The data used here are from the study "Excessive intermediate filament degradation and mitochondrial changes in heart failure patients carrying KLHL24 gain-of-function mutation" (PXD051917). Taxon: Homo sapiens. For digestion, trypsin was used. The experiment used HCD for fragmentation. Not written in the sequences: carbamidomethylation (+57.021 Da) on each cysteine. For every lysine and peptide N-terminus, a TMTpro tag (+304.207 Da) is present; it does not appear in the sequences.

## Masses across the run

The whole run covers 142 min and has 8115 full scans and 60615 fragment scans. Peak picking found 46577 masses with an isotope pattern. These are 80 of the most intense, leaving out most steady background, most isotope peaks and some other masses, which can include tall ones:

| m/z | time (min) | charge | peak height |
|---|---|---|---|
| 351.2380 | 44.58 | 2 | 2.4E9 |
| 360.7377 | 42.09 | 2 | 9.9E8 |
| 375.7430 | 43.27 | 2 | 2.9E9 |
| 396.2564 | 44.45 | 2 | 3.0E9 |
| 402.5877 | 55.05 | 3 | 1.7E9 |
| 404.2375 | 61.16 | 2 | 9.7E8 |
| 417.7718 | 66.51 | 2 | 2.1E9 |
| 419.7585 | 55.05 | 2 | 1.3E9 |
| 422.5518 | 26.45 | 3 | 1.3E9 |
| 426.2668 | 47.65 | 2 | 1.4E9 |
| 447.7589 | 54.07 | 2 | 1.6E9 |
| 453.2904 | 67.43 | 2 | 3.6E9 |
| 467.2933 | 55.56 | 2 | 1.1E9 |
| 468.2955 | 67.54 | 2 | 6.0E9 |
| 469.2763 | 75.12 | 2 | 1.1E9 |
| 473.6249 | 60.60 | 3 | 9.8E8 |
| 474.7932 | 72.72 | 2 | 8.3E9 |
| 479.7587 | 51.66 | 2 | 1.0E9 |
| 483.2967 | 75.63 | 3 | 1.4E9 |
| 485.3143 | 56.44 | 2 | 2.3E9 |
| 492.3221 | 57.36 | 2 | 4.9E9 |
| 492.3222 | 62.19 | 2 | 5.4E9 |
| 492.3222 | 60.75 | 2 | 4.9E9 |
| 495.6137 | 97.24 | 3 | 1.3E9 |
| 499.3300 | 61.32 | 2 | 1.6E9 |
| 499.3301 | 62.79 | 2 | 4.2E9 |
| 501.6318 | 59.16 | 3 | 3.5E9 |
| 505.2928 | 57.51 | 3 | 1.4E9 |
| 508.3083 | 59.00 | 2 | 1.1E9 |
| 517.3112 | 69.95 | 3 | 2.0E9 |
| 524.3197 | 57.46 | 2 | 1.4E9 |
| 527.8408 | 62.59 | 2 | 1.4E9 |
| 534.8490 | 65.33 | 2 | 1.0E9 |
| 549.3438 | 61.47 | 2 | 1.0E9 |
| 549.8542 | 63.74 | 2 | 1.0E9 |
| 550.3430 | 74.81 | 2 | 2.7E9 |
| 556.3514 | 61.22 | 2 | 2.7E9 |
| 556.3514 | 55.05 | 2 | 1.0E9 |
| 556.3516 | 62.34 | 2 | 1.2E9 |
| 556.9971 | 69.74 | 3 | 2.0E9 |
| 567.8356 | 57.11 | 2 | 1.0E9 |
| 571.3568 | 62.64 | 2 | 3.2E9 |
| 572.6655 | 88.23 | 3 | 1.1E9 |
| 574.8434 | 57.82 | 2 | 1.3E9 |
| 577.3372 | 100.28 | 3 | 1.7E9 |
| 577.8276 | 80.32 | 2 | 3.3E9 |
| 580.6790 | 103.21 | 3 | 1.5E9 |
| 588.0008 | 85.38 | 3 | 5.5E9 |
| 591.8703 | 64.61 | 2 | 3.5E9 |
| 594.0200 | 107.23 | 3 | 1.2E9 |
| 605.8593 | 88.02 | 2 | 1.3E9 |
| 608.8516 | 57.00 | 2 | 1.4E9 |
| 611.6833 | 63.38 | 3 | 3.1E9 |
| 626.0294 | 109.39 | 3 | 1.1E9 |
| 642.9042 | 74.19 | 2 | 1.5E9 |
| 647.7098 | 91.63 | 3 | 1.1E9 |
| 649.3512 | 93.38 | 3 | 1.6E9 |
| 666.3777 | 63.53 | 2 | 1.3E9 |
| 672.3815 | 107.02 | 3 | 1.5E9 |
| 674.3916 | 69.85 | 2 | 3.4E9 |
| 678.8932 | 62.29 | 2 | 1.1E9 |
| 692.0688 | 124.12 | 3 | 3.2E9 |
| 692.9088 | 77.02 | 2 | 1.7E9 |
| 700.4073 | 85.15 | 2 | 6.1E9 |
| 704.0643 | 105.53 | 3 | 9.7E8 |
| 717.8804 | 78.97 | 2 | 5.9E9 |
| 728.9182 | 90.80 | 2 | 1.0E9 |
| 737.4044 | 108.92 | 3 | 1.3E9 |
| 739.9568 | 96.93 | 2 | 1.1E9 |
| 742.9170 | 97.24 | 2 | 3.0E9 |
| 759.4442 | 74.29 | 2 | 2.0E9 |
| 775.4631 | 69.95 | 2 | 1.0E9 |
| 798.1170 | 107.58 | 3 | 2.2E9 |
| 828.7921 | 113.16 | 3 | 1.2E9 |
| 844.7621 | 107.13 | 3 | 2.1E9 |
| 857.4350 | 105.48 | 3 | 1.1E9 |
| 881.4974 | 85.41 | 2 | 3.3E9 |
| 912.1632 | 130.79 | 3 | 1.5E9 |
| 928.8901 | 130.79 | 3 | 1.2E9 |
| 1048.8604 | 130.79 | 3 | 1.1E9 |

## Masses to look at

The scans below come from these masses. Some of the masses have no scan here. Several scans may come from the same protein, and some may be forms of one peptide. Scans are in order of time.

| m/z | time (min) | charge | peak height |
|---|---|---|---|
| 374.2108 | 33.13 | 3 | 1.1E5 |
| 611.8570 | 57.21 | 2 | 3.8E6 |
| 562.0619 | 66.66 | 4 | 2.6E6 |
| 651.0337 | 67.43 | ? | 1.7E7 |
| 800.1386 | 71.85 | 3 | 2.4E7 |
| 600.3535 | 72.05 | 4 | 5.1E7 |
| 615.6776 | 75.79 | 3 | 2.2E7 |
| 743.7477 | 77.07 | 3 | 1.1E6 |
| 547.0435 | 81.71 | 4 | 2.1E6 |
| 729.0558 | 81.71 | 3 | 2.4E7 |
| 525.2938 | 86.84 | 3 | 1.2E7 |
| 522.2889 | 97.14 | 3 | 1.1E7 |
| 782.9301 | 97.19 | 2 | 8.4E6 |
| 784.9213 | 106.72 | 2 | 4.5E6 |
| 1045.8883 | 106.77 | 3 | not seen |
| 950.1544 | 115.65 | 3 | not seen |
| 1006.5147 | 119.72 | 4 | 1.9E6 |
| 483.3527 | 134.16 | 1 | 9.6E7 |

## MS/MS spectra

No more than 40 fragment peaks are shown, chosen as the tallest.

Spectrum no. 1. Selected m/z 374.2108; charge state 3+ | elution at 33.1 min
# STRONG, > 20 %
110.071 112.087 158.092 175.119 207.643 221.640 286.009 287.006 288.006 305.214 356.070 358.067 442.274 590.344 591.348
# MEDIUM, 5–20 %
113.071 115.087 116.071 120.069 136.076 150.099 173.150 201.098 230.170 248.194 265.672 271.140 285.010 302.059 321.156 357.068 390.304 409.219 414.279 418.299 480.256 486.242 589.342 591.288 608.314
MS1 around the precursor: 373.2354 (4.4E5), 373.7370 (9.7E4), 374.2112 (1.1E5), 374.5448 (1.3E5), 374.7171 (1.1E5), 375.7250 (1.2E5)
Candidates:
* HAQAAYR, probability 0.99
Peak labels:
m/z 110.071: immonium H
m/z 175.119: y1
m/z 305.214: cleaved tag
m/z 158.092: y1-NH3
m/z 221.640: b1++
m/z 112.087: immonium R-NH3
m/z 442.274: b1
m/z 480.256: y4
m/z 136.076: immonium Y
m/z 608.314: y5
m/z 321.156: y2-NH3
m/z 414.279: a1
m/z 591.288: y5-NH3
m/z 271.140: internal AQA
m/z 409.219: y3

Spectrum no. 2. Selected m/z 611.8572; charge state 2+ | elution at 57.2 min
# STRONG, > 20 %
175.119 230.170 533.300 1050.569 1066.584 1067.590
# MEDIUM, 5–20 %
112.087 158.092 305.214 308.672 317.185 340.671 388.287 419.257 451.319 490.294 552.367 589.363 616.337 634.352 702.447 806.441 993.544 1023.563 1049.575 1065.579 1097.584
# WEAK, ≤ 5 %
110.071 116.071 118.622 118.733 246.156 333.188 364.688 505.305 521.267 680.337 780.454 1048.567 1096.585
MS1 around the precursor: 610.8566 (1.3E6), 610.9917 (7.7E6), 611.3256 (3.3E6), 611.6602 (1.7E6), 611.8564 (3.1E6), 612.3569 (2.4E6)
Candidates:
* GQVLSTSAR, probability 0.99
Peak labels:
m/z 175.119: y1
m/z 589.363: b3
m/z 305.214: cleaved tag
m/z 490.294: b2
m/z 158.092: y1-NH3
m/z 308.672: y6-H2O++
m/z 702.447: b4
m/z 112.087: immonium R-NH3
m/z 634.352: y6
m/z 616.337: y6-H2O
m/z 333.188: y3
m/z 246.156: y2
m/z 521.267: y5

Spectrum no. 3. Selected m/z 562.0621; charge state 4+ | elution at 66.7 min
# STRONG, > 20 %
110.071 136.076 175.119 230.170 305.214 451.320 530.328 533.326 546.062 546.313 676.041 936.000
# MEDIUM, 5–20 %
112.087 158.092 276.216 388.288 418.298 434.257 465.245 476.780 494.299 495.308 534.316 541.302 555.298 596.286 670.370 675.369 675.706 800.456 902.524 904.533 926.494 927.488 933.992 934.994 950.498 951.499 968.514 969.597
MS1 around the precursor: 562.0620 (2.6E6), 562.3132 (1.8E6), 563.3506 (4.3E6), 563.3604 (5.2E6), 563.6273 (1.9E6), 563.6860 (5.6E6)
Candidates:
* IRDQYEM[+15.9949]PGKLDR, probability 0.90
Peak labels:
m/z 175.119: y1
m/z 305.214: cleaved tag
m/z 546.313: precursor-CH4SO++++ M+1
m/z 136.076: immonium Y
m/z 546.062: precursor-CH4SO++++
m/z 418.298: b1
m/z 495.308: y6++
m/z 555.298: b6++
m/z 800.456: b4-NH3
m/z 112.087: immonium R-NH3
m/z 158.092: y1-NH3

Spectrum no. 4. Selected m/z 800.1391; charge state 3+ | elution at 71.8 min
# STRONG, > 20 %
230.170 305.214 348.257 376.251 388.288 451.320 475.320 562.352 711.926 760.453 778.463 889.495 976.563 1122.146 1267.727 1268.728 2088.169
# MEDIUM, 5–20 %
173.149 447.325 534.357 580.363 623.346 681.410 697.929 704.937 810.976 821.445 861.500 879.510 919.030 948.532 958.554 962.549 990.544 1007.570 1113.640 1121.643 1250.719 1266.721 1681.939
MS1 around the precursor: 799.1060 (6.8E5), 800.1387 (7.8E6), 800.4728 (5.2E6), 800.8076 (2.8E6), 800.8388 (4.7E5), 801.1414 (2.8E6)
Candidates:
* AVSPTETKPTPTEK, probability 0.99
Peak labels:
m/z 778.463: y4
m/z 976.563: y6
m/z 376.251: b1
m/z 562.352: b3
m/z 475.320: b2
m/z 305.214: cleaved tag
m/z 451.320: y1
m/z 711.926: b8++
m/z 889.495: b6
m/z 760.453: b5
m/z 348.257: a1
m/z 580.363: y2
m/z 861.500: y5-H2O
m/z 990.544: b7
m/z 810.976: b10++
m/z 879.510: y5
m/z 534.357: a3
m/z 447.325: a2
m/z 919.030: y11++
m/z 958.554: y6-H2O
m/z 962.549: y12++
m/z 681.410: y3
m/z 704.937: y7++

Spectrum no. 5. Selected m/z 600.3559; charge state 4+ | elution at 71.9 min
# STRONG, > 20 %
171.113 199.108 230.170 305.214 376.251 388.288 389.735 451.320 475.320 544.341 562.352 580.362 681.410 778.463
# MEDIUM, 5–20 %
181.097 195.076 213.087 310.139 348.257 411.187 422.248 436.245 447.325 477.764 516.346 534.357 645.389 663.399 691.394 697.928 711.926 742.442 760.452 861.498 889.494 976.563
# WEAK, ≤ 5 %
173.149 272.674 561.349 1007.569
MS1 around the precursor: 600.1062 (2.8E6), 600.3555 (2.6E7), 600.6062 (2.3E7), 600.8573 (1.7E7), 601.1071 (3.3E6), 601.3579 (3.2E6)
Same neutral mass as scan 4, in a different charge state and at about the same time. Recurring here: scan 4's b5, b6, b8++, y1, y2, y3, y4 and y6.
Candidates:
* AVSPTETKPTPTEK, probability 0.99
Peak labels:
m/z 562.352: b3
m/z 305.214: cleaved tag
m/z 475.320: b2
m/z 778.463: y4
m/z 171.113: internal PT-CO
m/z 451.320: y1
m/z 376.251: b1
m/z 544.341: b3-H2O
m/z 580.362: y2
m/z 389.735: y4++
m/z 681.410: y3
m/z 199.108: internal PT
m/z 181.097: internal PT-H2O
m/z 976.563: y6
m/z 760.452: b5
m/z 711.926: b8++
m/z 534.357: a3
m/z 742.442: b5-H2O
m/z 889.494: b6
m/z 348.257: a1
m/z 663.399: y3-H2O
m/z 447.325: a2
m/z 861.498: y5-H2O

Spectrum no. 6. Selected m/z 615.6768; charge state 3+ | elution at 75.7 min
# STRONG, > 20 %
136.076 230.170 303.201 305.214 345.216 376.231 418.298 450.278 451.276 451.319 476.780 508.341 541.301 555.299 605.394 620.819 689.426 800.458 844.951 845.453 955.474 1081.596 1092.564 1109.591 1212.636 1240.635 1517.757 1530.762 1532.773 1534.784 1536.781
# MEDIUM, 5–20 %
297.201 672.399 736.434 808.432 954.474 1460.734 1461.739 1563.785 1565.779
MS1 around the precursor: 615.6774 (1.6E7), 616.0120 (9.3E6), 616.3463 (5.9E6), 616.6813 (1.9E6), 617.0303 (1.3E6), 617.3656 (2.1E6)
Candidates:
* IRDQYEMPGK, probability 0.99
Peak labels:
m/z 605.394: y3
m/z 1109.591: b6
m/z 555.299: b6++
m/z 1212.636: a7
m/z 508.341: y2
m/z 1081.596: a6
m/z 136.076: immonium Y
m/z 451.319: y1
m/z 1240.635: b7
m/z 800.458: b4-NH3
m/z 305.214: cleaved tag
m/z 303.201: y3++
m/z 345.216: b3++
m/z 1092.564: b6-NH3
m/z 689.426: b3
m/z 620.819: b7++
m/z 418.298: b1
m/z 672.399: b3-NH3
m/z 736.434: y4

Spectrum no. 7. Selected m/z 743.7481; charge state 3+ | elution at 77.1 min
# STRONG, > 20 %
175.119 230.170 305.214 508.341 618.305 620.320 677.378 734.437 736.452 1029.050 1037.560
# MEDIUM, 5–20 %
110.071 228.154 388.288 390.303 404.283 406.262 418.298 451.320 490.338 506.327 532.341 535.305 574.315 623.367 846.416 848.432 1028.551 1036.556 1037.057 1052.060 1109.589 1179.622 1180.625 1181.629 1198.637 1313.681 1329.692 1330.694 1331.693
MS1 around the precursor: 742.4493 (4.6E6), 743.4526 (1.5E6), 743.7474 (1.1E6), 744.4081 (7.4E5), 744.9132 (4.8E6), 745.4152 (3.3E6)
Candidates:
* IRDQYEMPGKLDR, probability 0.90
Peak labels:
m/z 175.119: y1
m/z 305.214: cleaved tag
m/z 418.298: b1
m/z 390.303: a1
m/z 1109.589: b6

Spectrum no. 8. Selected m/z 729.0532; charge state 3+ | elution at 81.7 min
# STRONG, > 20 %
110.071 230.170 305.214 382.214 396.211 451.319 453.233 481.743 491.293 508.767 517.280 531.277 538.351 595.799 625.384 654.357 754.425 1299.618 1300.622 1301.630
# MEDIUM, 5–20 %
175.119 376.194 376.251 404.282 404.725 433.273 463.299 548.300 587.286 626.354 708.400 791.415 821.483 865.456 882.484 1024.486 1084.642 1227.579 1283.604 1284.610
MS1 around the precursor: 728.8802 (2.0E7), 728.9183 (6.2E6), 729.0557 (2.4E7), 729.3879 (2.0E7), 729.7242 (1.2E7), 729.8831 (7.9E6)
Candidates:
* WYHNGVELQESSK, probability 0.99
Peak labels:
m/z 481.743: b5++
m/z 654.357: b2
m/z 110.071: immonium H
m/z 453.233: b4++
m/z 595.799: b7++
m/z 625.384: y3
m/z 396.211: b3++
m/z 491.293: b1
m/z 451.319: y1
m/z 531.277: b6++
m/z 754.425: y4
m/z 305.214: cleaved tag
m/z 538.351: y2
m/z 791.415: b3
m/z 882.484: y5
m/z 865.456: y5-NH3
m/z 463.299: a1
m/z 587.286: b7-NH3++
Probably co-isolated: QFQLMENSR (2+), giving y1 175.119, y3 376.194, b3 708.400, b4 821.483, y8 1024.486

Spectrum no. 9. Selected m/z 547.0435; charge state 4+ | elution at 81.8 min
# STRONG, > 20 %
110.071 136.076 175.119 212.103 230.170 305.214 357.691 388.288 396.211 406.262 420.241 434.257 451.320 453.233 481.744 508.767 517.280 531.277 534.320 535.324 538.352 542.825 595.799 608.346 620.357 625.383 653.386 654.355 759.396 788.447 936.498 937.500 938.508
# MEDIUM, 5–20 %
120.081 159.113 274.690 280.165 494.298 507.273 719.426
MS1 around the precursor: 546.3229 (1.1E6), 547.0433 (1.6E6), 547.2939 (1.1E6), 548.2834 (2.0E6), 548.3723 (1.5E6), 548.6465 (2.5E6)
The same neutral mass as scan 8, in a different charge state and at about the same time. The peaks in common include that scan's b3++, b4++, b5++, b6++, b7++, y1, y2 and y3.
Candidates:
* WYHNGVELQESSK, probability 0.99
Peak labels:
m/z 451.320: y1
m/z 110.071: immonium H
m/z 595.799: b7++
m/z 481.744: b5++
m/z 305.214: cleaved tag
m/z 531.277: b6++
m/z 538.352: y2
m/z 453.233: b4++
m/z 654.355: b2
m/z 625.383: y3
m/z 396.211: b3++
m/z 136.076: immonium Y

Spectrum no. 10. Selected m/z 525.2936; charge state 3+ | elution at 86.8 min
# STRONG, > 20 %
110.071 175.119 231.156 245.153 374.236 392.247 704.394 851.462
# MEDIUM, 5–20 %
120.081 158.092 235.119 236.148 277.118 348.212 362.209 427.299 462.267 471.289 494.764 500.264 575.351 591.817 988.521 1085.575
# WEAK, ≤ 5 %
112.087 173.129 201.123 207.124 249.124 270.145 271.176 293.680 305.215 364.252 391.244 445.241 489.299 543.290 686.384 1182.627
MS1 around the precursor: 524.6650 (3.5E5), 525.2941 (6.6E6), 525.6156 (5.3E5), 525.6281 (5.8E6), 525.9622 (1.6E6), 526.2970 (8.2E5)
Candidates:
* SPPHFELSSLR, probability 0.99
Peak labels:
m/z 392.247: b1
m/z 851.462: y7
m/z 110.071: immonium H
m/z 704.394: y6
m/z 175.119: y1
m/z 575.351: y5
m/z 362.209: b4++
m/z 988.521: y8
m/z 120.081: immonium F
m/z 1085.575: y9
m/z 462.267: y4
m/z 591.817: y10++
m/z 277.118: internal FE
m/z 235.119: internal PH
m/z 500.264: b6++
m/z 158.092: y1-NH3
m/z 494.764: y8++
m/z 471.289: b2-H2O
m/z 489.299: b2
m/z 271.176: y2-NH3
m/z 1182.627: y10
m/z 686.384: y6-H2O
m/z 364.252: a1
m/z 201.123: internal LS
m/z 305.215: cleaved tag
m/z 207.124: internal PH-CO
m/z 173.129: internal LS-CO
m/z 249.124: internal FE-CO
m/z 543.290: y9++
m/z 112.087: immonium R-NH3
m/z 445.241: y4-NH3

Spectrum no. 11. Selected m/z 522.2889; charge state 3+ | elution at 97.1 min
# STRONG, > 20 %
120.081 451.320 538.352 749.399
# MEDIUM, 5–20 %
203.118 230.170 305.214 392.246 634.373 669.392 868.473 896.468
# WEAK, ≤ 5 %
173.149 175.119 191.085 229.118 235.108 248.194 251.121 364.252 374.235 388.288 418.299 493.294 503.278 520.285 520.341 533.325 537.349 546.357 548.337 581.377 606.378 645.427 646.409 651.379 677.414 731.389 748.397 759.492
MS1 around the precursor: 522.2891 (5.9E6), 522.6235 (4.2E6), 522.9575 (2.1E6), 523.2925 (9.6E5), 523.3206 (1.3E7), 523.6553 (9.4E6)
Candidates:
* SELDFMSK, probability 0.99
Peak labels:
m/z 120.081: immonium F
m/z 749.399: b4
m/z 538.352: y2
m/z 451.320: y1
m/z 634.373: b3
m/z 896.468: b5
m/z 669.392: y3
m/z 305.214: cleaved tag
m/z 392.246: b1
m/z 868.473: a5
m/z 493.294: a2
m/z 606.378: a3
m/z 229.118: internal LD
m/z 651.379: y3-H2O
m/z 503.278: b2-H2O
m/z 520.341: y2-H2O
m/z 731.389: b4-H2O
m/z 364.252: a1

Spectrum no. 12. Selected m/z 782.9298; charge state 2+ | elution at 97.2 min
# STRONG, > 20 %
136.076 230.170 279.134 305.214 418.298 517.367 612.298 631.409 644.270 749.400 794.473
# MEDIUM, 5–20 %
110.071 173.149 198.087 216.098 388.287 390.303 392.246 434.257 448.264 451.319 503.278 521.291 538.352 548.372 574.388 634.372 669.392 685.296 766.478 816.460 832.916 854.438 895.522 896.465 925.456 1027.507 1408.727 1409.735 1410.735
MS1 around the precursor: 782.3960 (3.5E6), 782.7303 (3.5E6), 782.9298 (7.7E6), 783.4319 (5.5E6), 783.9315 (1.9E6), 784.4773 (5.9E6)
Same neutral mass as scan 11, in a different charge state and at about the same time. Recurring here: scan 11's b1, b3, b4, b5, y1, y2 and y3.
Candidates:
* SELDFMSK, probability 0.99
Peak labels:
m/z 749.400: b4
m/z 305.214: cleaved tag
m/z 538.352: y2
m/z 896.465: b5
m/z 451.319: y1
m/z 816.460: y4
m/z 521.291: b2
m/z 392.246: b1
m/z 669.392: y3
m/z 1027.507: b6
m/z 634.372: b3
m/z 503.278: b2-H2O

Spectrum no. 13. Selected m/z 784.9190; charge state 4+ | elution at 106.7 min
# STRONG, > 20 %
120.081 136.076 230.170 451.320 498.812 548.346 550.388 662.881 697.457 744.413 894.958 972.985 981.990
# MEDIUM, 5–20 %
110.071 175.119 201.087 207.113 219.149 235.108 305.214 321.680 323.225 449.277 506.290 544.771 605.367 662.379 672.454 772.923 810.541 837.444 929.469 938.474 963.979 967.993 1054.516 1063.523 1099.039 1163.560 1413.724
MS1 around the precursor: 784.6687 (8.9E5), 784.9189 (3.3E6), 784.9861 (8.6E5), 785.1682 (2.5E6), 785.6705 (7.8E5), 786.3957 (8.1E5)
Candidates:
* CKVVNDYGEDSSYAELFVK as its M+1 isotope, probability 0.99
Peak labels:
m/z 136.076: immonium Y
m/z 451.320: y1
m/z 550.388: y2
m/z 662.881: b6++
m/z 972.985: b12-H2O++
m/z 697.457: y3
m/z 120.081: immonium F
m/z 548.346: b4++
m/z 744.413: b7++
m/z 894.958: b10++
m/z 498.812: b3++
m/z 981.990: b12++
m/z 772.923: b8++
m/z 837.444: b9++
m/z 938.474: b11++
m/z 605.367: b5++
m/z 201.087: internal AE
m/z 305.214: cleaved tag
m/z 929.469: b11-H2O++
m/z 810.541: y4
m/z 449.277: b2++
m/z 235.108: internal YA
m/z 1054.516: b13-H2O++
m/z 1099.039: b14++
m/z 1063.523: b13++
m/z 1163.560: b15++
m/z 207.113: internal YA-CO

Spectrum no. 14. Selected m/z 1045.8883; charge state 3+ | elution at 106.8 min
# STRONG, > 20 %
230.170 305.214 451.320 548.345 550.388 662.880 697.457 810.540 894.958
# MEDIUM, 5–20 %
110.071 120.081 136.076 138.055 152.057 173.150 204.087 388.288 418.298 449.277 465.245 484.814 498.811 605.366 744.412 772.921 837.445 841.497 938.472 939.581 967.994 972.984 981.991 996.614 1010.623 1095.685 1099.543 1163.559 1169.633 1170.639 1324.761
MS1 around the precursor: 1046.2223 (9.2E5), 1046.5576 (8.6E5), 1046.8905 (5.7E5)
Candidates:
* CKVVNDYGEDSSYAELFVK, probability 0.99
Peak labels:
m/z 451.320: y1
m/z 550.388: y2
m/z 697.457: y3
m/z 662.880: b6++
m/z 305.214: cleaved tag
m/z 810.540: y4
m/z 894.958: b10++
m/z 548.345: b4++
m/z 972.984: b12-H2O++
m/z 136.076: immonium Y
m/z 498.811: b3++
m/z 981.991: b12++
m/z 939.581: y5
m/z 938.472: b11++
m/z 1010.623: y6
m/z 120.081: immonium F
m/z 465.245: b1
m/z 449.277: b2++
m/z 1095.685: b4
m/z 1324.761: b6
m/z 837.445: b9++
m/z 772.921: b8++
m/z 744.412: b7++
m/z 605.366: b5++
m/z 996.614: b3
m/z 1163.559: b15++

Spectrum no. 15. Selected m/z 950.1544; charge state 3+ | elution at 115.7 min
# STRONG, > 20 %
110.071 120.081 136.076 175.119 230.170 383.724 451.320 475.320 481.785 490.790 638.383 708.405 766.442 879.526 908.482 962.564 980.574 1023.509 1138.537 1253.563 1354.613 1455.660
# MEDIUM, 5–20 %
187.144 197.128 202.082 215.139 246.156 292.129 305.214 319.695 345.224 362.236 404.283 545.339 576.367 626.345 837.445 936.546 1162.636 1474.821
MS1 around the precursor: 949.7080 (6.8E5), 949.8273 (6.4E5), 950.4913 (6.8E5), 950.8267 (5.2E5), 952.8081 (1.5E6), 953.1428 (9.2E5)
Candidates:
* GLYQLTINSVTTDDDAEYTVVAR, probability 0.99
Peak labels:
m/z 766.442: b4
m/z 136.076: immonium Y
m/z 475.320: b2
m/z 638.383: b3
m/z 908.482: y8
m/z 175.119: y1
m/z 1455.660: y13
m/z 962.564: b6-H2O
m/z 879.526: b5
m/z 980.574: b6
m/z 1023.509: y9
m/z 708.405: y6
m/z 1354.613: y12
m/z 1253.563: y11
m/z 1138.537: y10
m/z 305.214: cleaved tag
m/z 345.224: y3
m/z 197.128: internal LT-H2O
m/z 246.156: y2
m/z 362.236: b1
m/z 202.082: internal NS
m/z 215.139: internal LT
m/z 187.144: internal LT-CO
m/z 545.339: y5
m/z 837.445: y7
m/z 292.129: internal YQ

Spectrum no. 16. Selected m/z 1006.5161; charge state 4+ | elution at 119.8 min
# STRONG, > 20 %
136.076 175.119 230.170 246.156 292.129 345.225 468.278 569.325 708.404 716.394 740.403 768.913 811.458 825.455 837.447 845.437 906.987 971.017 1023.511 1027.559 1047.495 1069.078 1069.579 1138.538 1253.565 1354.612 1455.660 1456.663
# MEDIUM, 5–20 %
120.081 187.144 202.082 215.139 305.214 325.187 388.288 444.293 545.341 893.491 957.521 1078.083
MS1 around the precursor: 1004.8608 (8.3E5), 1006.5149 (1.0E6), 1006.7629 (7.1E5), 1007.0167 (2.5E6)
Compared with scan 15, the neutral mass is about 1174.59 Da heavier. The peaks in common include that scan's y5, y6, y7, y9, y10, y11, y12 and y13.
Candidates:
* YTFESDKGLYQLTINSVTTDDDAEYTVVAR, probability 0.99
Peak labels:
m/z 825.455: b9++
m/z 768.913: b8++
m/z 906.987: b10++
m/z 136.076: immonium Y
m/z 971.017: b11++
m/z 1456.663: y13 M+1
m/z 1455.660: y13
m/z 1069.579: b13-NH3++
m/z 708.404: y6
m/z 740.403: b7++
m/z 175.119: y1
m/z 1253.565: y11
m/z 1354.612: y12
m/z 1138.538: y10
m/z 1023.511: y9
m/z 1069.078: b13-H2O++
m/z 569.325: b2
m/z 345.225: y3
m/z 468.278: b1
m/z 716.394: b3
m/z 246.156: y2
m/z 292.129: internal YQ
m/z 1027.559: b12++
m/z 845.437: b4
m/z 837.447: y7
m/z 1047.495: b6
m/z 202.082: internal NS
m/z 120.081: immonium F
m/z 545.341: y5
m/z 305.214: cleaved tag
m/z 187.144: internal LT-CO
m/z 1078.083: b13++
m/z 444.293: y4
m/z 215.139: internal LT

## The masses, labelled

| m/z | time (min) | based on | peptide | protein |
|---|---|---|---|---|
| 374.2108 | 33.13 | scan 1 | HAQAAYR | TTN |
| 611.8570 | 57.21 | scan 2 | GQVLSTSAR | TTN |
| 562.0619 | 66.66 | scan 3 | IRDQYEM[+15.9949]PGKLDR | TTN |
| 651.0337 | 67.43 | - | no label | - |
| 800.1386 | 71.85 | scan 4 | AVSPTETKPTPTEK | TTN |
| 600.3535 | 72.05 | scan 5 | AVSPTETKPTPTEK | TTN |
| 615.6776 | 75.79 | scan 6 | IRDQYEMPGK | TTN |
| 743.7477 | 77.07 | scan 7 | IRDQYEMPGKLDR | TTN |
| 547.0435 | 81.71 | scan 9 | WYHNGVELQESSK | TTN |
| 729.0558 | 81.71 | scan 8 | WYHNGVELQESSK | TTN |
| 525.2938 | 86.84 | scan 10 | SPPHFELSSLR | TTN |
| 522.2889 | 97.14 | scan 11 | SELDFMSK | TTN |
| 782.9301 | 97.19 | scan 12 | SELDFMSK | TTN |
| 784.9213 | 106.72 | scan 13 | CKVVNDYGEDSSYAELFVK as its M+1 isotope | TTN |
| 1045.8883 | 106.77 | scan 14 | CKVVNDYGEDSSYAELFVK | TTN |
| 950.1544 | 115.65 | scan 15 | GLYQLTINSVTTDDDAEYTVVAR | TTN |
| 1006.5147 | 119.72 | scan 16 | YTFESDKGLYQLTINSVTTDDDAEYTVVAR | TTN |
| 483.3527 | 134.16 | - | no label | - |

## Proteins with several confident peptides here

- Scans 1, 2, 3, 4, 5, 6, 7, 8, 9, 10, 11, 12, 13, 14, 15 and 16: 11 peptides of Titin (TTN, Q8WZ42). These scans cover residues 32568-32586, 32666-32695, 32933-32945, 33058-33068, 33109-33115, 33147-33154, 33334-33346, 33525-33533 and 33622-33635 of its 34350 residues.